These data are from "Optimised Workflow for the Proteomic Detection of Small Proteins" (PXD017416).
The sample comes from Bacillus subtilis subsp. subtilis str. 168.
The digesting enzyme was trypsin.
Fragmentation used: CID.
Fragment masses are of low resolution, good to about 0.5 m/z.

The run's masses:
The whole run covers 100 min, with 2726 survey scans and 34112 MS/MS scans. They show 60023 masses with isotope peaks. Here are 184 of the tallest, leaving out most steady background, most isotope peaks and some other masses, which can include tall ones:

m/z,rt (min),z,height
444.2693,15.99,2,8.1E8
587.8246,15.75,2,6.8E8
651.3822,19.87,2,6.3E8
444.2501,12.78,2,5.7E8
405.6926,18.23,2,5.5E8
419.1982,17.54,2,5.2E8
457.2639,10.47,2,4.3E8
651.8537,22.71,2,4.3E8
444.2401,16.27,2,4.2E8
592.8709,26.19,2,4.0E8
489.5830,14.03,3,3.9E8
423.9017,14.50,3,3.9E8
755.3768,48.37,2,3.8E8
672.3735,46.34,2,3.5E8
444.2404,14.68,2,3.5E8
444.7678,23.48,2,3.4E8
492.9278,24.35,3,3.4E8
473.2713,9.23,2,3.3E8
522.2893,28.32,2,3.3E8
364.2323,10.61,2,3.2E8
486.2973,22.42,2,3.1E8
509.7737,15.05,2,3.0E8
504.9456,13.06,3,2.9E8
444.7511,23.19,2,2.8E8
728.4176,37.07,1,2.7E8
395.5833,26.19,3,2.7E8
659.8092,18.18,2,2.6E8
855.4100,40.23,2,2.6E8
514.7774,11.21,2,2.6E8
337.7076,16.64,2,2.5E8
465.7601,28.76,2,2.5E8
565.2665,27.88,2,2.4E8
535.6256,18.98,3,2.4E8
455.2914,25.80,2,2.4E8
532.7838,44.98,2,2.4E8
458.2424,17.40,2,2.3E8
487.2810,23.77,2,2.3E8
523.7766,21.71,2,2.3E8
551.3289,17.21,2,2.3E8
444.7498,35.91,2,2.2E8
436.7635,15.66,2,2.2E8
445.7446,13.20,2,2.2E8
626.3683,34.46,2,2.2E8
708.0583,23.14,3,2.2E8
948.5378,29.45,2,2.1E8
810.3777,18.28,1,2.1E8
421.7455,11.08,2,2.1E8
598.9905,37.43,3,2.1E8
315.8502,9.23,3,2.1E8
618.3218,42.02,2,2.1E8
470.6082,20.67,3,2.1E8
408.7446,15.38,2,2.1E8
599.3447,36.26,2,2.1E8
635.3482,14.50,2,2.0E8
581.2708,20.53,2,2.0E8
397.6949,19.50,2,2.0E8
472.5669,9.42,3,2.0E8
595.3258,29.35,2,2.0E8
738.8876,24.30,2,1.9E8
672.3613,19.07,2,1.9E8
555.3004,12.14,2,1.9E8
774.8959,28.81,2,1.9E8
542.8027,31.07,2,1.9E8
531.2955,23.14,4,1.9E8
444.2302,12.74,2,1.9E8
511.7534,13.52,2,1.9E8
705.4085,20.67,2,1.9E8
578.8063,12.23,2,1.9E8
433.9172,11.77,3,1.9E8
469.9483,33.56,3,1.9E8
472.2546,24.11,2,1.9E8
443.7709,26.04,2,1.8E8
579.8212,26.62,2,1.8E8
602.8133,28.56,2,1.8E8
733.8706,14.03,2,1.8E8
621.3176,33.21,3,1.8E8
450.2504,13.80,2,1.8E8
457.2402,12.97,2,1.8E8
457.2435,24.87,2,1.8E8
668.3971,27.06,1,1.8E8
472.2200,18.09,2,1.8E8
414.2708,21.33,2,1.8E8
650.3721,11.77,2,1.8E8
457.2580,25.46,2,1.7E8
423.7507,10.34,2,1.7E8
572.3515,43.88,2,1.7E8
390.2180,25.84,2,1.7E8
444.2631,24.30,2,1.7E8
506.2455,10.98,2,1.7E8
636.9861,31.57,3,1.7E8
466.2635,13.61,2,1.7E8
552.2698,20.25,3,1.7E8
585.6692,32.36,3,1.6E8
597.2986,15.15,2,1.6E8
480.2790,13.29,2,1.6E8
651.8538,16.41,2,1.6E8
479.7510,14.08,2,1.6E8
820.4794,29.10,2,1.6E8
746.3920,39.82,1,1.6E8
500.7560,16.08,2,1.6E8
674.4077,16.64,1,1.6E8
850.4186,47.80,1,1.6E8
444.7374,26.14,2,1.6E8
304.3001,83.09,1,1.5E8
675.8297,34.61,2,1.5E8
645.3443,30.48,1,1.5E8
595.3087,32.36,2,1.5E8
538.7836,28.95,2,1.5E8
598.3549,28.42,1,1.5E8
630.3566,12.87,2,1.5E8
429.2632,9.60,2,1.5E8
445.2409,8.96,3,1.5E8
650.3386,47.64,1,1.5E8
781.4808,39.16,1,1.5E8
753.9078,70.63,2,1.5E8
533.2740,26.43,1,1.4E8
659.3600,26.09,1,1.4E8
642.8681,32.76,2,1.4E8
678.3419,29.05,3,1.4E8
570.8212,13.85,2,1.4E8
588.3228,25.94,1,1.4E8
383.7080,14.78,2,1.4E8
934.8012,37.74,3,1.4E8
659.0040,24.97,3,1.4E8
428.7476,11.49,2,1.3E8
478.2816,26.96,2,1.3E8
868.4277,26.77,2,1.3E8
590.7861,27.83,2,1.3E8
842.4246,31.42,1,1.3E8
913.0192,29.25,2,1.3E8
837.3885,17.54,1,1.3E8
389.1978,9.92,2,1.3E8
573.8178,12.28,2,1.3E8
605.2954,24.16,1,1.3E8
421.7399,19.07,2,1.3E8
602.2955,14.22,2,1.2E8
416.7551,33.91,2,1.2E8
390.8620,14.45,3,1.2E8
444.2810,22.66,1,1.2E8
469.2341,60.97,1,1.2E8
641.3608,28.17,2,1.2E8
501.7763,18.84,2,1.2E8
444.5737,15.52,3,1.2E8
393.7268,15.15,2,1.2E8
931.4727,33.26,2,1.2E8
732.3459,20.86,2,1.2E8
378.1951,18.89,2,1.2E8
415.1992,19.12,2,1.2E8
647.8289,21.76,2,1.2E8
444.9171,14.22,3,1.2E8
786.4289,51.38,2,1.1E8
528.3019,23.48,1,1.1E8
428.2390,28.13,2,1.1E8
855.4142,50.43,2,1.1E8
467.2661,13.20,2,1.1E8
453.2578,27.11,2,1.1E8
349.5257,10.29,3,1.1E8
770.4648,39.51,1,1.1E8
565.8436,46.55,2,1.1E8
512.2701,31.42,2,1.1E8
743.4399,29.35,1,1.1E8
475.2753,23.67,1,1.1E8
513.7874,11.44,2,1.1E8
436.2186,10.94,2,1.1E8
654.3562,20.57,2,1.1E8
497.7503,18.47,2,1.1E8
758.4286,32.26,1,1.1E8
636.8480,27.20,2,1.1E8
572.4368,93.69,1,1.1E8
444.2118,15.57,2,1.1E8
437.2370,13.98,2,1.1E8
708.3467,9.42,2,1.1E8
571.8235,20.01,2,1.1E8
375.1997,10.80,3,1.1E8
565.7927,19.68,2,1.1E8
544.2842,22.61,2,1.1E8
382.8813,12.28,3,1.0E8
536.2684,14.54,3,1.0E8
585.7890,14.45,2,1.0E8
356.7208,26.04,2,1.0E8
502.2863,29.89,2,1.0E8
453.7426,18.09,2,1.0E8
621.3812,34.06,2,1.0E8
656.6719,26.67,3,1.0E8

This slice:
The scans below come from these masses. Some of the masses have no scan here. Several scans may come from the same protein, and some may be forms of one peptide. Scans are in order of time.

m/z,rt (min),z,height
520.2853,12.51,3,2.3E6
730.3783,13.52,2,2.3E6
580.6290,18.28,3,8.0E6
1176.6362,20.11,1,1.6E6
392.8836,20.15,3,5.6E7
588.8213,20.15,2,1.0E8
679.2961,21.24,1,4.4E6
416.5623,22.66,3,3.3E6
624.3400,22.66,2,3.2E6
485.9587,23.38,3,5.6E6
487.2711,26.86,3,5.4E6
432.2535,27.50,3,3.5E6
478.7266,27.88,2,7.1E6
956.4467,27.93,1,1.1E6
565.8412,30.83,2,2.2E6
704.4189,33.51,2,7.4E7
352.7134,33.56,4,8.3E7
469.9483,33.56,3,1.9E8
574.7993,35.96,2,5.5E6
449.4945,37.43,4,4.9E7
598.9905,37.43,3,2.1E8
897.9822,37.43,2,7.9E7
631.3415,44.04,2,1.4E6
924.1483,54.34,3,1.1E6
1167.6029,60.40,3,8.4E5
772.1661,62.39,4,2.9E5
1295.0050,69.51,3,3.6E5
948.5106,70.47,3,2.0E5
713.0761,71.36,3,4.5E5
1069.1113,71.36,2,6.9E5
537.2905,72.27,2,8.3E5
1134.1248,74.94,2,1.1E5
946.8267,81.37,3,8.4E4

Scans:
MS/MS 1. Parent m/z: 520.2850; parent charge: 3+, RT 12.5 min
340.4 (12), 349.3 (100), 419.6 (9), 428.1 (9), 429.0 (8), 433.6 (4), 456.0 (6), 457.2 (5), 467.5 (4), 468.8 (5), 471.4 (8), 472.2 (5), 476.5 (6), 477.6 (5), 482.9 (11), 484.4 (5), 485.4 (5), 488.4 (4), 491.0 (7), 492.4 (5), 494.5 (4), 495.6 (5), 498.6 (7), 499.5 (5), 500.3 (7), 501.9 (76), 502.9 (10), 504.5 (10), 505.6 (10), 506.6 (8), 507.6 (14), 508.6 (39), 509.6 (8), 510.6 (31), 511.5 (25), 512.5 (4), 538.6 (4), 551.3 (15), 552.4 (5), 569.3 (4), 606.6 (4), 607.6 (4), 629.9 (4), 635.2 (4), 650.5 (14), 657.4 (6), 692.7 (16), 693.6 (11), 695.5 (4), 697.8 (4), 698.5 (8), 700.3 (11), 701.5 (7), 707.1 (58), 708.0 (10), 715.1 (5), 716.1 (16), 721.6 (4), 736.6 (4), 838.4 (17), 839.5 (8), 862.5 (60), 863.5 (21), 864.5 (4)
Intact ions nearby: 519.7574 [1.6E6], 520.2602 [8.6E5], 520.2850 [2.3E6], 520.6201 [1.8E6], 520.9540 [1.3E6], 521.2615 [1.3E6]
Interpreted peaks: y6++ 349.3 | b12++ 650.5 | b13++ 707.1 | y13++ 736.6 | b8 862.5 | b8 13C 863.5
Putative peptide: SGTVRFVDGRHSLK
P(correct): 0.95
Runners-up: none found

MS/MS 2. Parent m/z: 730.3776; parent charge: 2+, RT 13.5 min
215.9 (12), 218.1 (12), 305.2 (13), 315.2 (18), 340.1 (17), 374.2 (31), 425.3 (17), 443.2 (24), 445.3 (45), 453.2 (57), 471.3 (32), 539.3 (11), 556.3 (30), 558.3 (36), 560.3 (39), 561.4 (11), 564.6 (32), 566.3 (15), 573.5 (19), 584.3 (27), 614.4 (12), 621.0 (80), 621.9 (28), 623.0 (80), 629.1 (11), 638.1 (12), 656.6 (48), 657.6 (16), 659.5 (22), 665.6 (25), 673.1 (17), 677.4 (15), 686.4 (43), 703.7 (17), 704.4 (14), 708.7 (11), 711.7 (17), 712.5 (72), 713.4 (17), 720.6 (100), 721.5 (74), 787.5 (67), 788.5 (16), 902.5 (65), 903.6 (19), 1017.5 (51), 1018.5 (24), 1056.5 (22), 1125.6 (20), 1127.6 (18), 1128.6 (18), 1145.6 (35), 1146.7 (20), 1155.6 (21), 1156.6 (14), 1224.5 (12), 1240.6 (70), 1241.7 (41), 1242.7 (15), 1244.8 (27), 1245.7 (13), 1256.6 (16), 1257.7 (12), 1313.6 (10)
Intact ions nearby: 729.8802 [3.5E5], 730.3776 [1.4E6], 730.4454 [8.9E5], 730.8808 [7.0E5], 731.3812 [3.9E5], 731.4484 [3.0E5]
Interpreted peaks: y3 305.2 | b3 315.2 | b4-H2O 425.3 | b4 443.2 | b5 558.3 | y5 560.3 | y5 13C 561.4 | y10++ 573.5 | y11++ 623.0 | y6 659.5 | y7 787.5 | y7 13C 788.5 | y8 902.5 | y8 13C 903.6 | y9 1017.5 | y9 13C 1018.5 | b9 1056.5 | y10-H2O or a10 1127.6 | y10 1145.6 | y10 13C 1146.7 | b10 1155.6 | b10 13C 1156.6 | y11 1244.8 | y11 13C 1245.7 | b11 1256.6 | b11 13C 1257.7 | b12 1313.6
Putative peptide: SQVQDDQVRVTGK
P(correct): 0.99
Runners-up: none found

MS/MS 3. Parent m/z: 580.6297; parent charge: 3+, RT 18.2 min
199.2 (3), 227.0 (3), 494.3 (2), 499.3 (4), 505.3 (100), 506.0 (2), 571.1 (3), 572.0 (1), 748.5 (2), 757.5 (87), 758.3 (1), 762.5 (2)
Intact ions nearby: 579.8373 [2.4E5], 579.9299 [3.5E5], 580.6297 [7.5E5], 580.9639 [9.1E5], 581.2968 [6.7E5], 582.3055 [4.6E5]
Interpreted peaks: a2 199.2 | b2 227.0 | y12+++ 505.3 | b10++ 571.1 | y12-H2O++ 748.5 | y12++ 757.5
Putative peptide: LLPQSEEEITRC[+57.0215]HK
P(correct): 0.60
Runners-up: none of these, probability 0.40

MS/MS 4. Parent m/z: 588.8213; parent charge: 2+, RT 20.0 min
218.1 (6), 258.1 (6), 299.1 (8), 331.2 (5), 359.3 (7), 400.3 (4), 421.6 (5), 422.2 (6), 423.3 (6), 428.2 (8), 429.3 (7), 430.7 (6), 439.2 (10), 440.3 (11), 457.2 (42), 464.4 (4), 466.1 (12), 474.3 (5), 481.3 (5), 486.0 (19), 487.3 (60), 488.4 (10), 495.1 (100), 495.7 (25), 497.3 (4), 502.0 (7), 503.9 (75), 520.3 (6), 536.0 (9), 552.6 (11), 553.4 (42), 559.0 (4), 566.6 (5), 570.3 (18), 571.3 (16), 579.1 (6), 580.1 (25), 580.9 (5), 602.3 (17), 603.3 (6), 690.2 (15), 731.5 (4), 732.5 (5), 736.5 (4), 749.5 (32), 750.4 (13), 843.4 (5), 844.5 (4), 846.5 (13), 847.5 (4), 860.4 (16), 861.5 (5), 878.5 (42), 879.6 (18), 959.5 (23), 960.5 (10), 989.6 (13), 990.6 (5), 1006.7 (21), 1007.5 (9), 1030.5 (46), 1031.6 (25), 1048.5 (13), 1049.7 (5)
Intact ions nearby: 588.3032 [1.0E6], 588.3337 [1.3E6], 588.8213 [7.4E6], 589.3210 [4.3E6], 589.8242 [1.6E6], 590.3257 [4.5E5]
Interpreted peaks: y2 218.1 | b3 299.1 | y3 331.2 | a4 400.3 | b4 428.2 | y4 487.3 | y4 13C 488.4 | y8++ 503.9 | y9++ 553.4 | prec-H2O++ 580.1 | y5 602.3 | y5 13C 603.3 | b6 690.2 | y6-H2O 731.5 | y6-NH3 732.5 | y6 749.5 | y6 13C 750.4 | b7 846.5 | b7 13C 847.5 | y7-H2O 860.4 | y7 878.5 | y7 13C 879.6 | b8 959.5 | b8 13C 960.5 | y8-NH3 989.6 | y8-NH3 13C 990.6 | y8 1006.7 | y8 13C 1007.5 | b9 1030.5 | b9 13C 1031.6
Putative peptide: AVQEFDRLAK
P(correct): 0.99
Runners-up: none found

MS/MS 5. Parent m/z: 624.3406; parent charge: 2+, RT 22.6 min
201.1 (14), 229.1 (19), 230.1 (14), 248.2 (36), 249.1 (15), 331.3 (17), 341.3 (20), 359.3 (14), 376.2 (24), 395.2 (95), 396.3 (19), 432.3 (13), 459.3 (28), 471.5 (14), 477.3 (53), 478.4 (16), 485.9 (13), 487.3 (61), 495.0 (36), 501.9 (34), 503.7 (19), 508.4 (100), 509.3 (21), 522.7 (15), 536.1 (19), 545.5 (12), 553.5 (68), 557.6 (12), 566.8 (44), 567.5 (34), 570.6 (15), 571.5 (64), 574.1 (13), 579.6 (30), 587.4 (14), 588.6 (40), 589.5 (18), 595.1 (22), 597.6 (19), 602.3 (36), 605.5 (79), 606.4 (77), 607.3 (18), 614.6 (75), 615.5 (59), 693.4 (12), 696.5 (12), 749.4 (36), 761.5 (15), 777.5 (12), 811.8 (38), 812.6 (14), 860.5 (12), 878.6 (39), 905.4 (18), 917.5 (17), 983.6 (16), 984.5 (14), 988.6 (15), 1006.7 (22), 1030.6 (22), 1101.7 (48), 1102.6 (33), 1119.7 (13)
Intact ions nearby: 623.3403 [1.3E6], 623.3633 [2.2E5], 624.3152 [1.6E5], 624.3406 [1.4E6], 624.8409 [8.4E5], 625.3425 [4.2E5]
Against scan 4, the neutral mass is about 71.04 Da heavier. Recurring here: that scan's y3, y4, y5, y6, y7, y8 and y9++. Shifted by that mass: that scan's b6 to 761.5 (b7 here), b7 to 917.5 (b8 here), b8 to 1030.6 (b9 here), b9 to 1101.7 (b10 here).
Interpreted peaks: y2-NH3 201.1 | y3 331.3 | y4 487.3 | y9++ 553.5 | y5 602.3 | y6 749.4 | b7 761.5 | y7-H2O 860.5 | y7 878.6 | b8 917.5 | y8-H2O 988.6 | y8 1006.7 | b9 1030.6 | b10 1101.7 | b10 13C 1102.6
Putative peptide: AAVQEFDRLAK
P(correct): 0.99
Runners-up: none found

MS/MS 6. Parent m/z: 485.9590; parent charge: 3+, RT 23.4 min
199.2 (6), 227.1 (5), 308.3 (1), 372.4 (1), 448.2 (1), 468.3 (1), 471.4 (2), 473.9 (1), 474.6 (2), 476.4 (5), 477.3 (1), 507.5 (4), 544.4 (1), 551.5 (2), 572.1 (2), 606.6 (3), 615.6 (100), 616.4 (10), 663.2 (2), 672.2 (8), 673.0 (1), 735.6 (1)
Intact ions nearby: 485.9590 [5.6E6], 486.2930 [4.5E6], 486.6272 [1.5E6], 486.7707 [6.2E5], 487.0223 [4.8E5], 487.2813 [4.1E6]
Interpreted peaks: a2 199.2 | b2 227.1 | b9-H2O++ 476.4 | y9++ 507.5 | y10++ 572.1 | y11++ or y6 615.6 | y12++ 672.2
Putative peptide: IISELREAGARIK
P(correct): 0.99
Runners-up: none found

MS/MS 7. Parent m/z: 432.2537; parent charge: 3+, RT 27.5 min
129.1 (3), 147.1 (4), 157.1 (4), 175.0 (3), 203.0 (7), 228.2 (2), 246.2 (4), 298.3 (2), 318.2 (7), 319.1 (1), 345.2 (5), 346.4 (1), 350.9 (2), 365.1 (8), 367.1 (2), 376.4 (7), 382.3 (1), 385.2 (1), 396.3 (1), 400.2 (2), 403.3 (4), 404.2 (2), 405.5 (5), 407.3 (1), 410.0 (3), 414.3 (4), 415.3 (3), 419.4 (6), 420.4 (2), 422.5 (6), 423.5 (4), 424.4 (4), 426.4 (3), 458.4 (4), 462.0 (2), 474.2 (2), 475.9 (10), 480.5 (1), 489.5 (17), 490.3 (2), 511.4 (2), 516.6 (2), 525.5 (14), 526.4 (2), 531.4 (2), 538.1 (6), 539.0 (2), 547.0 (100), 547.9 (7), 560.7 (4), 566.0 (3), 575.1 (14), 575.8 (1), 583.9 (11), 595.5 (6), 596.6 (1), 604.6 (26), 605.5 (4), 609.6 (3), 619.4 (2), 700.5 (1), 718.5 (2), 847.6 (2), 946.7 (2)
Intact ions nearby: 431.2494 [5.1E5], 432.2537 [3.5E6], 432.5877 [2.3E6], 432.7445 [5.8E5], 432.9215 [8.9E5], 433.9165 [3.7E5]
Interpreted peaks: y1 147.1 | b2 203.0 | y2 246.2 | y5++ 298.3 | b3 318.2 | y3 345.2 | y9+++ 365.1 | y6++ 376.4 | b7++ 419.4 | y4 458.4 | b8++ 475.9 | y8++ 489.5 | b9++ 525.5 | y9++ 547.0 | b10++ 575.1 | y10++ 604.6
Putative peptide: SDDIIRHIVVK
P(correct): 0.99
Runners-up: none found

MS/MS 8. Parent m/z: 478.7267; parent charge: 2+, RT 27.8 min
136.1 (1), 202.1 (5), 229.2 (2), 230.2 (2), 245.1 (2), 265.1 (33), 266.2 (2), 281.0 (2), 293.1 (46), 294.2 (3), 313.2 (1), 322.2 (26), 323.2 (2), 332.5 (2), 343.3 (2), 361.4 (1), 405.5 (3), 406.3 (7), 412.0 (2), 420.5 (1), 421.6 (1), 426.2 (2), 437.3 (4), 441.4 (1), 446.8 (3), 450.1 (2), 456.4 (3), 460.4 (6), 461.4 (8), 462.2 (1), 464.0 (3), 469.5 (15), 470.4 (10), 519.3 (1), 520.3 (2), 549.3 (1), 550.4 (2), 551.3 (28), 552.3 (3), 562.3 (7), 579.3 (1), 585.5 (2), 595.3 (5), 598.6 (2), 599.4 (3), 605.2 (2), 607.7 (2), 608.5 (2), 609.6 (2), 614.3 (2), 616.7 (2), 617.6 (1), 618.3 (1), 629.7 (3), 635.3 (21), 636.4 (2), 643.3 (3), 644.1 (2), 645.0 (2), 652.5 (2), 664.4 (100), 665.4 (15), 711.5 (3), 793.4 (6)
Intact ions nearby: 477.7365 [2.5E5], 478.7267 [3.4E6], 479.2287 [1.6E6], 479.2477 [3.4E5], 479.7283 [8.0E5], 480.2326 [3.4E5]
Interpreted peaks: a2 265.1 | b2 293.1 | y2 322.2 | b3 406.3 | y3 437.3 | prec-H2O++ 469.5 | y4 551.3 | y4 13C 552.3 | b5 635.3 | b5 13C 636.4 | y5 664.4 | y5 13C 665.4 | y6 793.4
Putative peptide: YEINDFR
P(correct): 0.98
Runners-up: none found

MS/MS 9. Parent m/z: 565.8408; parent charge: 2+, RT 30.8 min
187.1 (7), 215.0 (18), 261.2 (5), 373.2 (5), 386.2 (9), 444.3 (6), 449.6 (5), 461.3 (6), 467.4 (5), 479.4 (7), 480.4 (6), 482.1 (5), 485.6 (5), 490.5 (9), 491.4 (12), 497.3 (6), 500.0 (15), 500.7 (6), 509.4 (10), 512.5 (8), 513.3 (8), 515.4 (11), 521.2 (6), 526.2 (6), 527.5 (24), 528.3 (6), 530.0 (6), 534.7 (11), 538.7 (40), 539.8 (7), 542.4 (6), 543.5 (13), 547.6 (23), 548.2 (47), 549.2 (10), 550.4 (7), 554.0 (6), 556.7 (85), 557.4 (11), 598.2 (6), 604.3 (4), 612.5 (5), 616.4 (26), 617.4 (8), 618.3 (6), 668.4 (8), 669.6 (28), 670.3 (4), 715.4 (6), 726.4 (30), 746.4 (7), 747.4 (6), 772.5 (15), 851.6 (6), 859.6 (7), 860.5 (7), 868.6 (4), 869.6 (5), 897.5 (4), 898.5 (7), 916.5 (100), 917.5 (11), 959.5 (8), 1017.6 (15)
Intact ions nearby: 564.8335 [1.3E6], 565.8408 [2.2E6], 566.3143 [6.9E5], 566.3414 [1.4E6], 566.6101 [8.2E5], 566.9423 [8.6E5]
Interpreted peaks: a2 187.1 | b2 215.0 | y3 373.2 | y4 444.3 | y11++ 509.4 | y5 515.4 | prec-H2O++ 556.7 | y6 616.4 | y6 13C 617.4 | y7 715.4 | y8 772.5 | y9 859.6 | y10-H2O 898.5 | y10 916.5 | y10 13C 917.5 | y11 1017.6
Putative peptide: ITGSGVTAALLK
P(correct): 0.99
Runners-up: none found

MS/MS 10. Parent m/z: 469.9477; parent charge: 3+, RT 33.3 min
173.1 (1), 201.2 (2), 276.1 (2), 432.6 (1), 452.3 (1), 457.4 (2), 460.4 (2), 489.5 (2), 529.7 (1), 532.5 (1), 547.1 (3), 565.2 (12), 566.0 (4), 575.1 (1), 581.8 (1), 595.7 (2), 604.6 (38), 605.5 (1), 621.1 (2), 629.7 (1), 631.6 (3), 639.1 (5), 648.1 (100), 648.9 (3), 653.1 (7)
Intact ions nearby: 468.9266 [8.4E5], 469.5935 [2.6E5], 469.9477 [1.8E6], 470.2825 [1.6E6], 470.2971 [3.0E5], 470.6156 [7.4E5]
Relative to scan 7, this peptide measures about 113.08 Da heavier. Recurring here: scan 7's y8++, y9++ and y10++. Shifted by that mass, divided by the ion's charge: that scan's b10++ to 631.6 (b11++ here).
Interpreted peaks: y8++ 489.5 | y9++ 547.1 | y10++ 604.6 | b11++ 631.6 | y11-H2O++ 639.1 | y11++ 648.1
Putative peptide: ISDDIIRHIVVK
P(correct): 0.99
Runners-up: none found

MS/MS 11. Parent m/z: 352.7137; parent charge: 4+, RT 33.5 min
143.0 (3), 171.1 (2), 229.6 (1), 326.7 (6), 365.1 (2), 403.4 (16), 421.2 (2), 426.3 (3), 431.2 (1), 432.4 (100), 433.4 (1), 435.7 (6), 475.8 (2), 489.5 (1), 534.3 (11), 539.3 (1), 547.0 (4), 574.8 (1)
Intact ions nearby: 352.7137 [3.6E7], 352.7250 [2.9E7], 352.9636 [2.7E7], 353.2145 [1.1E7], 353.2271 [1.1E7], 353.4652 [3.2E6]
Interpreted peaks: y8+++ 326.7 | y10+++ 403.4 | y11+++ 432.4 | b8++ 475.8 | y9++ 547.0
Putative peptide: ISDDIIRHIVVK
P(correct): 0.99
Runners-up: none found

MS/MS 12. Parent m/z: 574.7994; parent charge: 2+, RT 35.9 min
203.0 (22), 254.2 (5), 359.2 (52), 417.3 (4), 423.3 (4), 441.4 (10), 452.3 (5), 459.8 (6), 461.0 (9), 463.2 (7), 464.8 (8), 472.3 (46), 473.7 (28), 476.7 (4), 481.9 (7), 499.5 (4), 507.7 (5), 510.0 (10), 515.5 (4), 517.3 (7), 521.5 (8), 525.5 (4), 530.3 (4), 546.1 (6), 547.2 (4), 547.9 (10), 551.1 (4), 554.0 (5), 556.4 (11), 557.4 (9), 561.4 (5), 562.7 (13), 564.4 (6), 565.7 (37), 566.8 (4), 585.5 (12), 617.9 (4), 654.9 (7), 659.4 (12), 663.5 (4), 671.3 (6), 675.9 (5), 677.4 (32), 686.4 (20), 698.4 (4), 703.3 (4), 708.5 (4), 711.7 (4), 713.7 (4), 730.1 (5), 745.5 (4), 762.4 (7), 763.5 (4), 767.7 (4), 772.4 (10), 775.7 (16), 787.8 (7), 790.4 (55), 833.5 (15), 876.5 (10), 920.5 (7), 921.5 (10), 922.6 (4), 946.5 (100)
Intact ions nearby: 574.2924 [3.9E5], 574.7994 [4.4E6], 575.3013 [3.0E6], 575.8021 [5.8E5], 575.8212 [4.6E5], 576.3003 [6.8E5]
Interpreted peaks: y2 203.0 | y3 359.2 | y7++ 417.3 | b4 463.2 | y4 472.3 | y8++ 481.9 | prec-H2O++ 565.7 | y5 585.5 | b6-H2O 659.4 | b6 677.4 | y6 686.4 | b7-H2O 772.4 | b7 790.4 | y7 833.5 | b8 946.5
Putative peptide: GEEFTLIRPS
P(correct): 0.99
Runners-up: none found

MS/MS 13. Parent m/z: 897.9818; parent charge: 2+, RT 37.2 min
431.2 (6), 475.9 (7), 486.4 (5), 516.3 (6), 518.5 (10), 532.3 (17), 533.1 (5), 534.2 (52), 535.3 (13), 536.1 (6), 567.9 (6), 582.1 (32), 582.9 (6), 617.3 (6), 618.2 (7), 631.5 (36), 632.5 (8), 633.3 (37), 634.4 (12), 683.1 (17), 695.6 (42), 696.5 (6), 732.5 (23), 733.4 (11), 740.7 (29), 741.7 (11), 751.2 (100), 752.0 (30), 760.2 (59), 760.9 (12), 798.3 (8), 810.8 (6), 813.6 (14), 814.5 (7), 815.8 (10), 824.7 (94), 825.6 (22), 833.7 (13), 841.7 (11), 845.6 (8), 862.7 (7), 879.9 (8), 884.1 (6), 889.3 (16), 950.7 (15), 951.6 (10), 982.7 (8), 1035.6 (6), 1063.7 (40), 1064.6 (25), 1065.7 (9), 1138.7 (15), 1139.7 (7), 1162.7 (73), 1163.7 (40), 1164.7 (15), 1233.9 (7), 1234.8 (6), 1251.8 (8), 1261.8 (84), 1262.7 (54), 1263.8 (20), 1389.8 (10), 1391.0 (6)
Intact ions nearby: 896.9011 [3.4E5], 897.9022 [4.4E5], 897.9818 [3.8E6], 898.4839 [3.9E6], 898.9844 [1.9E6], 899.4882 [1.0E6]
Relative to scan 10, the neutral mass is about 387.13 Da heavier. The peaks in common include that scan's b11++. Shifted by that mass, divided by the ion's charge: scan 10's y8++ to 683.1 (y11++ here), y9++ to 740.7 (y12++ here), y11++ to 841.7 (y14++ here).
Interpreted peaks: b4 431.2 | b8++ 475.9 | b9++ 532.3 | y4 534.2 | y4 13C 535.3 | b10++ 582.1 | b11++ 631.5 | y5 633.3 | y5 13C 634.4 | y11++ 683.1 | b12++ 695.6 | y6 732.5 | y6 13C 733.4 | y12++ 740.7 | b13++ 760.2 | b7 813.6 | b7 13C 814.5 | b14++ 824.7 | y14++ 841.7 | y7 845.6 | prec-H2O++ 889.3 | b8 950.7 | b8 13C 951.6 | y8 982.7 | a9 1035.6 | b9 1063.7 | b9 13C 1064.6 | y9 1138.7 | y9 13C 1139.7 | b10 1162.7 | b10 13C 1163.7 | y10 1251.8 | b11 1261.8 | b11 13C 1262.7 | b12 1389.8 | b12 13C 1391.0
Putative peptide: ISDDIIRHIVVKEEE
P(correct): 0.99
Runners-up: none found

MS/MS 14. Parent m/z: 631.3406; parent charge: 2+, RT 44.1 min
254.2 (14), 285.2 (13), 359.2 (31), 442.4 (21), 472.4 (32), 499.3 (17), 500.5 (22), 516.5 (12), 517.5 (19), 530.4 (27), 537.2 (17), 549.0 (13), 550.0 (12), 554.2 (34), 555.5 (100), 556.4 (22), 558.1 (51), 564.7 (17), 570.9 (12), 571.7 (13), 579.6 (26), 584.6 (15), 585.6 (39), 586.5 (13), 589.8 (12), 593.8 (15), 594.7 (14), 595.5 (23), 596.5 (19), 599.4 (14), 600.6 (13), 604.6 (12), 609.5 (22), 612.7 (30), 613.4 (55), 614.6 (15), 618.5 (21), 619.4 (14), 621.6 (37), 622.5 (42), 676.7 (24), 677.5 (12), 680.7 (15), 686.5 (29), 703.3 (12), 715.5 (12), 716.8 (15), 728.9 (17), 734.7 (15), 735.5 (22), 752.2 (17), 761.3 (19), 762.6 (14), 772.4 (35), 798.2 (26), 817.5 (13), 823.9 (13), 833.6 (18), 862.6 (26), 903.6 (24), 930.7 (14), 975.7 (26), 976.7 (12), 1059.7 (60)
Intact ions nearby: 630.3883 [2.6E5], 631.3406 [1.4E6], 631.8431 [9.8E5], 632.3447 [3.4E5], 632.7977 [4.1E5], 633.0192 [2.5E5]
Against scan 12, this peptide measures about 113.08 Da heavier. Recurring here: scan 12's y3, y4, y5, y6 and y7. Moved by the same mass: scan 12's b7 to 903.6 (b8 here), b8 to 1059.7 (b9 here).
Interpreted peaks: y3 359.2 | y4 472.4 | y5 585.6 | y5 13C 586.5 | prec-H2O++ 622.5 | y6 686.5 | b7-H2O 772.4 | y7 833.6 | b8 903.6 | b9 1059.7
Putative peptide: LGEEFTLIRPS
P(correct): 0.98
Runners-up: none found

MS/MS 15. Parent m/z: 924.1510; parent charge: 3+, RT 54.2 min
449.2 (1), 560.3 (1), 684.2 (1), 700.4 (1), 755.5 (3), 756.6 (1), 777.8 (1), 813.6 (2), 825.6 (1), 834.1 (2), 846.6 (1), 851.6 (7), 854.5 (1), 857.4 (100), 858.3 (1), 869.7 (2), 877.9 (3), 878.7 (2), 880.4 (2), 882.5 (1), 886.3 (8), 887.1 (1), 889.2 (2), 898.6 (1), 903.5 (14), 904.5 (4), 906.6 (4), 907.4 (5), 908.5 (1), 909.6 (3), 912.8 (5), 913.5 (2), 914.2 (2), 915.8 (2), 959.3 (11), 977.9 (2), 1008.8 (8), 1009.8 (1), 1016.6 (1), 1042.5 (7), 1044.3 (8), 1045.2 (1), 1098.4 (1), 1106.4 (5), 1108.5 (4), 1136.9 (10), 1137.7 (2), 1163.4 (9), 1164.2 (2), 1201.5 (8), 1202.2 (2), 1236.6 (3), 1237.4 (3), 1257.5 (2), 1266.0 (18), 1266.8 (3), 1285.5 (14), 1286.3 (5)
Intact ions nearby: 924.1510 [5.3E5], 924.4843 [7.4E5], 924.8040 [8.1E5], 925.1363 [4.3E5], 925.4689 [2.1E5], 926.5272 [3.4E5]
Interpreted peaks: y14++ 813.6 | y22+++ 857.4 | y23+++ or y8-NH3 886.3 | y8 903.5 | y8 13C 904.5 | y16++ 913.5 | y17++ 977.9 | y19++ 1106.4 | y20++ 1163.4 | y21++ 1236.6 | y11 or y22++ 1285.5
Putative peptide: NSPFNQEQAELLNRLLPTLTESQK
P(correct): 0.99
Runners-up: none found

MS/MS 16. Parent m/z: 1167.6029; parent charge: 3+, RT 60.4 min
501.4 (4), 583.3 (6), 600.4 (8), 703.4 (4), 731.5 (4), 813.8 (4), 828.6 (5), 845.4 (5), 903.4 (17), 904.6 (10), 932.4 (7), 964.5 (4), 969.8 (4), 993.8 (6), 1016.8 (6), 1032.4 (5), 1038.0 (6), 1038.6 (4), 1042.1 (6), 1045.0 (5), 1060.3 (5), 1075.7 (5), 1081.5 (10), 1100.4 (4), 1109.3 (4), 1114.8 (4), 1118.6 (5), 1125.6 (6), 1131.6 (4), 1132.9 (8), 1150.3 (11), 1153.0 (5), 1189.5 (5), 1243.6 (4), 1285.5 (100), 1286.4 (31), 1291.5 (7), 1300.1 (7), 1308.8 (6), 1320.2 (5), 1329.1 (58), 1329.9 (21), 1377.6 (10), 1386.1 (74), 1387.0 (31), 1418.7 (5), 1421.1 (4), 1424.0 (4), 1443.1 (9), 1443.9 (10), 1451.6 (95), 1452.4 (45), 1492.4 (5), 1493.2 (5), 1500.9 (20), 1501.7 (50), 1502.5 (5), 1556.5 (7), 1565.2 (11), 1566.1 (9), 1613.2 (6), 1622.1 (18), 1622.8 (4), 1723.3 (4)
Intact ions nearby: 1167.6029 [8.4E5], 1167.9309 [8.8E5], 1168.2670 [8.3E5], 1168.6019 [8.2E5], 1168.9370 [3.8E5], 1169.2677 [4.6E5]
Interpreted peaks: b4 501.4 | b5-NH3 583.3 | b5 600.4 | b6 731.5 | b7 845.4 | y8 903.4 | y8 13C 904.6 | b8 932.4 | y18++ 1042.1 | y28+++ 1081.5 | y11 or y22++ 1285.5 | y23++ 1329.1 | y24++ 1386.1 | b12 1418.7 | y25++ 1451.6 | y26++ 1500.9 | y27++ 1565.2
Putative peptide: MQLQVMNSPFNQEQAELLNRLLPTLTESQK
P(correct): 0.90
Runners-up: none found

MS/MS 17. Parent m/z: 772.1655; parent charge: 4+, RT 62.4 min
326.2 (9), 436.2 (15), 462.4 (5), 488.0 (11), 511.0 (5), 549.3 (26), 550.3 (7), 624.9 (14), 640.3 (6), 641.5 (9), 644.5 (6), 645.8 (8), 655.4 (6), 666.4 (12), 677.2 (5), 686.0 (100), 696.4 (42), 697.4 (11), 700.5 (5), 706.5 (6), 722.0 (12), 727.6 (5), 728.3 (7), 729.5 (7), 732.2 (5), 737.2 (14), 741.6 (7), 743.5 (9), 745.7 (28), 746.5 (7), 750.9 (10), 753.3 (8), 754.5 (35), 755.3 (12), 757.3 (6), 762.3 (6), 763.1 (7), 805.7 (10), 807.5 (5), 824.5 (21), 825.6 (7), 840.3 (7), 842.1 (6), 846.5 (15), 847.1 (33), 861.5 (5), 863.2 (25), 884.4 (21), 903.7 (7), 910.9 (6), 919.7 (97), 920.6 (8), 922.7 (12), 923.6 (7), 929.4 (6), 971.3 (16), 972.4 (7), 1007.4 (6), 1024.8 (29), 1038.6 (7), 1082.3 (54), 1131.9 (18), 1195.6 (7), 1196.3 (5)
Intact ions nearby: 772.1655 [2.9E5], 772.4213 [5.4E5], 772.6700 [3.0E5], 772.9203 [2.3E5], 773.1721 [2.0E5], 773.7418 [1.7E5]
Interpreted peaks: y3 436.2 | y7++ 462.4 | y4 549.3 | y4 13C 550.3 | y10++ 624.9 | y5 696.4 | y5 13C 697.4 | b20+++ 722.0 | b13++ 741.6 | b15++ 805.7 | y6 824.5 | y6 13C 825.6 | b23+++ 846.5 | b16++ 863.2 | b24+++ 884.4 | b17++ 919.7 | b26+++ 971.3 | b19++ 1024.8 | y8 1038.6 | b20++ 1082.3 | b21++ 1131.9 | b22++ 1195.6
Putative peptide: NKDDLQQIISAVRGADLPIDVQFINFR
P(correct): 0.99
Runners-up: none found

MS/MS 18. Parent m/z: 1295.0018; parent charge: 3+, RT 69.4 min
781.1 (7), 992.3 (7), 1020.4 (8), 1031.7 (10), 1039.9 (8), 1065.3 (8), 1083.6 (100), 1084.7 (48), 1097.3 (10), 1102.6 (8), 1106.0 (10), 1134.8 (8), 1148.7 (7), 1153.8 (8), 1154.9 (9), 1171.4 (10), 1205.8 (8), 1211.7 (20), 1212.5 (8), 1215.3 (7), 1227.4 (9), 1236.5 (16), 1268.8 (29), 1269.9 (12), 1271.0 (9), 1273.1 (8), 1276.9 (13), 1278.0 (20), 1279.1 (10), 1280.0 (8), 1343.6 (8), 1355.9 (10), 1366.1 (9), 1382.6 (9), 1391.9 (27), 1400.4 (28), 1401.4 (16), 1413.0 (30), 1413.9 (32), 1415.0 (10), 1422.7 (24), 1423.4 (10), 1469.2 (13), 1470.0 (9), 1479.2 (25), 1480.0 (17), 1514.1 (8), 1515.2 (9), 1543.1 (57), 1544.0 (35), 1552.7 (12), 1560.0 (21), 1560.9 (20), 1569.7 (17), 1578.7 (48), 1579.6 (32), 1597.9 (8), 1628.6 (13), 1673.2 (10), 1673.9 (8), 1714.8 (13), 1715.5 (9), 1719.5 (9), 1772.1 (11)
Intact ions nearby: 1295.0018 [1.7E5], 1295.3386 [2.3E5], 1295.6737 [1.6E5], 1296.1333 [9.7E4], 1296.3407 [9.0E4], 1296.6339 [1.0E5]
Interpreted peaks: y11 1083.6 | y11 13C 1084.7 | b22-H2O++ 1097.3 | b22++ 1106.0 | b23-H2O++ 1153.8 | y12 1154.9 | y25++ 1205.8 | y13 1211.7 | y13 13C 1212.5 | b24-H2O++ 1227.4 | b24++ 1236.5 | y14 1268.8 | y14 13C 1269.9 | y15 1355.9 | b29-H2O++ 1391.9 | y16 1413.0 | y29-H2O++ 1413.9 | y29++ 1422.7 | b31++ 1514.1 | y31++ 1515.2 | y17 1560.0 | y17 13C 1560.9 | y33++ 1578.7 | y34++ 1628.6 | y18 1673.2 | y36++ 1714.8 | y37++ 1772.1
Putative peptide: LINDGDVAGAIN[+0.9840]TAFDHTGVDILFGSGGAPEGVLSAVALK
P(correct): 0.45
Runners-up: none of these, probability 0.55

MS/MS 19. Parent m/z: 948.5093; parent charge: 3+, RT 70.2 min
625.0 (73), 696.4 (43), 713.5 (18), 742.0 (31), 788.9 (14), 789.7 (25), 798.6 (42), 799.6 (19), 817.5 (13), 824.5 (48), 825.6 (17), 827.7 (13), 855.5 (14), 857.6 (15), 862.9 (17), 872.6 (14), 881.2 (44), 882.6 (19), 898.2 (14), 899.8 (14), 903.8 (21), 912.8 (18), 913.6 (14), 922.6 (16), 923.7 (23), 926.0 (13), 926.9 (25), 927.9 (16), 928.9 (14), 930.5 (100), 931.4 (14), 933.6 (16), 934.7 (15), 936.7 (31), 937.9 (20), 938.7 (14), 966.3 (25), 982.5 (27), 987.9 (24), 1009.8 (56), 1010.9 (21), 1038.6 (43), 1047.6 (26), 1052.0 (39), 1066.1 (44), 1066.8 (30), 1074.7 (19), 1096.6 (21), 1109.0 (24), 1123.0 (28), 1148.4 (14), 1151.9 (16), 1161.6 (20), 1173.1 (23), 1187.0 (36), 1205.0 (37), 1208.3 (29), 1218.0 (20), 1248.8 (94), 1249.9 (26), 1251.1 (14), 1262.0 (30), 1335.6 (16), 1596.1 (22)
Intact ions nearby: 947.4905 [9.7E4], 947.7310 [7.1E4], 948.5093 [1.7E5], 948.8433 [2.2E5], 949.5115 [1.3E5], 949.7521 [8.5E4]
Against scan 17, this peptide measures about 242.13 Da lighter. The peaks in common include that scan's y5, y6, y8 and y10++. Shifted by that mass, divided by the ion's charge: that scan's b16++ to 742.0 (b14++ here), b17++ to 798.6 (b15++ here), b19++ to 903.8 (b17++ here), b22++ to 1074.7 (b20++ here).
Interpreted peaks: y10++ 625.0 | y5 696.4 | b6 713.5 | b14++ 742.0 | b15++ 798.6 | y6 824.5 | y6 13C 825.6 | y15++ 881.2 | b17++ 903.8 | y7 923.7 | y16++ 930.5 | y17++ 966.3 | y18++ 1009.8 | y8 1038.6 | y19++ 1066.1 | b20++ 1074.7 | y20++ 1123.0 | b21++ 1148.4 | y9 1151.9 | y21++ 1187.0 | b22++ 1205.0 | y10 1248.8 | y10 13C 1249.9 | y22++ 1251.1 | b23++ 1262.0 | b24++ 1335.6
Putative peptide: DDLQQIISAVRGADLPIDVQFINFR
P(correct): 0.99
Runners-up: none found

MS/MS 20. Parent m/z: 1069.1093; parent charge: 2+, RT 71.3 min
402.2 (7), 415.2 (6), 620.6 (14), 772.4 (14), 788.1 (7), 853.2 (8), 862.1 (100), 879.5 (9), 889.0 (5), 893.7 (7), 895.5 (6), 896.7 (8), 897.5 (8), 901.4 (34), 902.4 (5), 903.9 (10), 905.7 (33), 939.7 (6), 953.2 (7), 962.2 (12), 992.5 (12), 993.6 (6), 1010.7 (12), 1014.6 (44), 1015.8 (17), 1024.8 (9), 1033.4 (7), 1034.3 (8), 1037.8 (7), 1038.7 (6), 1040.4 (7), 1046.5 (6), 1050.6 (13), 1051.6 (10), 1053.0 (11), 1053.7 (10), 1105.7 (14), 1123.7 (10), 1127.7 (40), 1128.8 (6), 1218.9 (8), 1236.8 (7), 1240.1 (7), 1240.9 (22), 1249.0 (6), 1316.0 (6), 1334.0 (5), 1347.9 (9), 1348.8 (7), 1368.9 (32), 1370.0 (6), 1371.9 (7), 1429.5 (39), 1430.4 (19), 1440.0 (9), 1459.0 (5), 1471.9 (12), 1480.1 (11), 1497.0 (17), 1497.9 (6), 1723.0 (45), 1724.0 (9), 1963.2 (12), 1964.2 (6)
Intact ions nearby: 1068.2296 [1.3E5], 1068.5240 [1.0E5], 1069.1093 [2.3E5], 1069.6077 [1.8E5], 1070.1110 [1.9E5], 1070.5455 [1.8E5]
Interpreted peaks: y4 402.2 | b4 415.2 | y7 772.4 | y16-H2O++ 853.2 | y16++ 862.1 | b9-H2O 879.5 | y17-H2O++ 896.7 | b9 897.5 | y8 901.4 | y8 13C 902.4 | y17++ 905.7 | y18-H2O++ 953.2 | y18++ 962.2 | b10-H2O 992.5 | b10 1010.7 | y9 1014.6 | y9 13C 1015.8 | b11-H2O 1105.7 | b11 1123.7 | y10 1127.7 | y10 13C 1128.8 | b12-H2O 1218.9 | b12 1236.8 | y11 1240.9 | b13-H2O 1347.9 | y12 1368.9 | y12 13C 1370.0 | y13 1440.0 | y14 1497.0 | y14 13C 1497.9 | y16 1723.0 | y16 13C 1724.0 | a19 1963.2
Putative peptide: ITLSPEGAQLLLEEIQAALK
P(correct): 0.99
Runners-up: none found

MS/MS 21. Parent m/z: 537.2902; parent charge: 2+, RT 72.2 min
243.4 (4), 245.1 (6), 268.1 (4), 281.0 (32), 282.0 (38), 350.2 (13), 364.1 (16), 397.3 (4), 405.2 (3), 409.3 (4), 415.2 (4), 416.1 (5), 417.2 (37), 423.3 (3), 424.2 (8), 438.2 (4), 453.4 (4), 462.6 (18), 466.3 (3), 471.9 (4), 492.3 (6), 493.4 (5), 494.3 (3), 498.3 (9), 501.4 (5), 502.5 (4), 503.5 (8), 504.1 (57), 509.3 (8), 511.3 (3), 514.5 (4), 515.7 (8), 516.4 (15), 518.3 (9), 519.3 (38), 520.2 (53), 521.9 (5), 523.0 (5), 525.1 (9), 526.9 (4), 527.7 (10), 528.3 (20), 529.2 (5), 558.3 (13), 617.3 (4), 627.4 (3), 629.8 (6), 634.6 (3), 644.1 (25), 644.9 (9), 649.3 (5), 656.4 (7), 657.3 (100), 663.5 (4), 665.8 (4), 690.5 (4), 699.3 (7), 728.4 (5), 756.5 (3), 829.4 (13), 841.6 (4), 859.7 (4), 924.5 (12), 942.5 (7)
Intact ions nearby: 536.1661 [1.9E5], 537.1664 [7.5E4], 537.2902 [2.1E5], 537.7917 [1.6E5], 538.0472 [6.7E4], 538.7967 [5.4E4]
Interpreted peaks: y2 245.1 | y4 417.2 | y5-H2O 498.3 | y5 516.4 | prec-H2O++ 528.3 | b5 558.3 | b6 657.3 | b7 728.4 | b8 829.4 | b9-H2O 924.5 | b9 942.5
Putative peptide: DVEDVVATIL
P(correct): 0.99
Runners-up: none found

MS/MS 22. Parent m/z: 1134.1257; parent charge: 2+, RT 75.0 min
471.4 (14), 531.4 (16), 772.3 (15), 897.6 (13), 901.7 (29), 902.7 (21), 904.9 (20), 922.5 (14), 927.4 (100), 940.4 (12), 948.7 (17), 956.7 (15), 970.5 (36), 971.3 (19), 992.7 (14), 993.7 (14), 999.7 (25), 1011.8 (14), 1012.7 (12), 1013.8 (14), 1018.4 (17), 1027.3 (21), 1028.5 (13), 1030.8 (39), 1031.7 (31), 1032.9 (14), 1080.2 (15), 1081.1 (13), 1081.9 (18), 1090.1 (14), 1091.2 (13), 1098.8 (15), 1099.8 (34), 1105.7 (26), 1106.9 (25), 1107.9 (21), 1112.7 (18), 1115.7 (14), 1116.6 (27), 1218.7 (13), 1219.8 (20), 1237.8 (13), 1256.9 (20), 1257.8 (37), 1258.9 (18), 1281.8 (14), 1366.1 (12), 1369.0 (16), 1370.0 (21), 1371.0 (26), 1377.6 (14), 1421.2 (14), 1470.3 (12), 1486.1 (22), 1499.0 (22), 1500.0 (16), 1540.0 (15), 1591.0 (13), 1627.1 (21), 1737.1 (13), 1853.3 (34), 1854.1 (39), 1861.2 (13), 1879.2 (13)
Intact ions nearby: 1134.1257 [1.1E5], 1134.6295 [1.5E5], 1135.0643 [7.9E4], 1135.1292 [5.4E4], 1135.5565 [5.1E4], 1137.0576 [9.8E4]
Against scan 20, this peptide measures about 130.03 Da heavier. Moved by the same mass, divided by the ion's charge: scan 20's y12 to 1499.0 (y13 here), y14 to 1627.1 (y15 here), y16 to 1853.3 (y17 here), y16++ to 927.4 (y17++ here), y17++ to 970.5 (y18++ here).
Interpreted peaks: y5 531.4 | y8 901.7 | y8 13C 902.7 | y17++ 927.4 | y18++ 970.5 | b10 1011.8 | y9-NH3 1013.8 | y19-H2O++ 1018.4 | y19++ 1027.3 | y9 1030.8 | y9 13C 1031.7 | b12-H2O 1219.8 | b12 1237.8 | y11 1256.9 | y12 1370.0 | y13 1499.0 | y13 13C 1500.0 | b15-H2O 1591.0 | y15 1627.1 | b16 1737.1 | y17 1853.3 | y17 13C 1854.1 | b18-H2O 1861.2 | b18 1879.2
Putative peptide: ITLSPEGAQ[+0.9840]LLLEEIQAALKE
P(correct): 0.50
Runners-up: ITLSPEGAQLLLEEIQ[+0.9840]AALKE, probability 0.10; none of these, probability 0.40
The site of the modification is ambiguous.

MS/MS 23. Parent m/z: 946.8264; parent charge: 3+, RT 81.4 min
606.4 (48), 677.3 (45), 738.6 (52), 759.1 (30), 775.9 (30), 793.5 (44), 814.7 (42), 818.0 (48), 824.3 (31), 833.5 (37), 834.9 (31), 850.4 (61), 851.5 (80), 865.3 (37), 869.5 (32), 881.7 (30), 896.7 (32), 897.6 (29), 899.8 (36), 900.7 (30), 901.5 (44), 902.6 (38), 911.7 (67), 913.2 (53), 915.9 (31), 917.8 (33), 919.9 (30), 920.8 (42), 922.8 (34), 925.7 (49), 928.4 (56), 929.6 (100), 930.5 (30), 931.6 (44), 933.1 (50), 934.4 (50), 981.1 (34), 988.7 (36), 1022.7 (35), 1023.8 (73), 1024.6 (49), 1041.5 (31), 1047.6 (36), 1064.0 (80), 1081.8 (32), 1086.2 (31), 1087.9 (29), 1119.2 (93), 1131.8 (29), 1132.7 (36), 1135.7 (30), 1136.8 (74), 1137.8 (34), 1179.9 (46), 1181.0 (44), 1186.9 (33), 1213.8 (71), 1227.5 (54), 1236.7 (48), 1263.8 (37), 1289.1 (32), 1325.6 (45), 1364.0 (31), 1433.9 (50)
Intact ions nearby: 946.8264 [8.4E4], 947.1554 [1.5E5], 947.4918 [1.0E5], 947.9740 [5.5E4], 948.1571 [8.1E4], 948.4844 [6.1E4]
Interpreted peaks: y5 606.4 | y6 677.3 | y8 833.5 | b8 851.5 | b18++ 896.7 | y10 1047.6 | b22++ 1081.8 | y24++ 1213.8 | b12 or y12 1263.8 | b14 1433.9
Putative peptide: VEIAPEVIEVIAGIAASEVDGVAEMRGN
P(correct): 0.80
Runners-up: none of these, probability 0.20

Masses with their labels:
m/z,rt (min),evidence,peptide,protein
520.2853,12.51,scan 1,SGTVRFVDGRHSLK,glpX
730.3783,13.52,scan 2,SQVQDDQVRVTGK,yitK
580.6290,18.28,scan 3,LLPQSEEEITRC[+57.0215]HK (uncertain),"glpX, if the peptide is right"
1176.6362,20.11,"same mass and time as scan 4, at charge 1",AVQEFDRLAK,rpsF
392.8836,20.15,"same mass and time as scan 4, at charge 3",AVQEFDRLAK,rpsF
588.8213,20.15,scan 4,AVQEFDRLAK,rpsF
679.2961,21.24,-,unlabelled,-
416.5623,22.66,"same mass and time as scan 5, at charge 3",AAVQEFDRLAK,rpsF
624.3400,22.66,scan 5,AAVQEFDRLAK,rpsF
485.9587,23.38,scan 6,IISELREAGARIK,glpX
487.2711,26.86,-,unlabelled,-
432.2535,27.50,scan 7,SDDIIRHIVVK,rpsF
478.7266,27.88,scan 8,YEINDFR,rpsF
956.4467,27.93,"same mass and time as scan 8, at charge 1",YEINDFR,rpsF
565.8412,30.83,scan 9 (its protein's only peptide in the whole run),ITGSGVTAALLK,ybbK (rests on one peptide)
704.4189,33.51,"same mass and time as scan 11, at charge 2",ISDDIIRHIVVK,rpsF
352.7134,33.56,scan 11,ISDDIIRHIVVK,rpsF
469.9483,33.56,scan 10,ISDDIIRHIVVK,rpsF
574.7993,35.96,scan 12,GEEFTLIRPS,ywrF
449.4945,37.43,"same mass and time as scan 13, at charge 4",ISDDIIRHIVVKEEE,rpsF
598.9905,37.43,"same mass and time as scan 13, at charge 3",ISDDIIRHIVVKEEE,rpsF
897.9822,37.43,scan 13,ISDDIIRHIVVKEEE,rpsF
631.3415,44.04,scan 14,LGEEFTLIRPS,ywrF
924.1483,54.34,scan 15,NSPFNQEQAELLNRLLPTLTESQK,cysJ
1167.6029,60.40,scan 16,MQLQVMNSPFNQEQAELLNRLLPTLTESQK,cysJ
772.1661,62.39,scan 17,NKDDLQQIISAVRGADLPIDVQFINFR,yitK
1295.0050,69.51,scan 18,LINDGDVAGAIN[+0.9840]TAFDHTGVDILFGSGGAPEGVLSAVALK (only a guess),"glpX, if the peptide is right"
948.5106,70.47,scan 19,DDLQQIISAVRGADLPIDVQFINFR,yitK
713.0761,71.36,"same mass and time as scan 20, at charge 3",ITLSPEGAQLLLEEIQAALK,abh
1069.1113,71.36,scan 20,ITLSPEGAQLLLEEIQAALK,abh
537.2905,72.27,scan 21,DVEDVVATIL,glpX
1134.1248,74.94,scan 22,ITLSPEGAQ[+0.9840]LLLEEIQAALKE (uncertain),"abh, if the peptide is right"
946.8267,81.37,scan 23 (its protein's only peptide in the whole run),VEIAPEVIEVIAGIAASEVDGVAEMRGN (uncertain),"yqhY, if the peptide is right (rests on one peptide)"

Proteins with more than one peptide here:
- Scans 1, 6 and 21: 3 peptides of Fructose-1,6-bisphosphatase class 2 (glpX, Q03224). These scans cover residues 153-162, 170-182 and 299-312 of its 321 residues. Scans 3 and 18 may belong here too.
- Scans 2, 17 and 19: 3 peptides of Nucleotide-binding protein BSU11020 (yitK, O06746). These scans cover residues 124-163 of its 163 residues.
- Scans 4, 5, 7, 8, 10, 11 and 13: 6 peptides of Small ribosomal subunit protein bS6 (rpsF, P21468). These scans cover residues 50-56 and 70-95 of its 95 residues.
- Scans 12 and 14: 2 peptides of Uncharacterized protein YwrF (ywrF, O05220). These scans cover residues 195-205 of its 205 residues.
- Scans 15 and 16: 2 peptides of Sulfite reductase [NADPH] flavoprotein alpha-component (cysJ, O32214). These scans cover residues 1-30 of its 605 residues.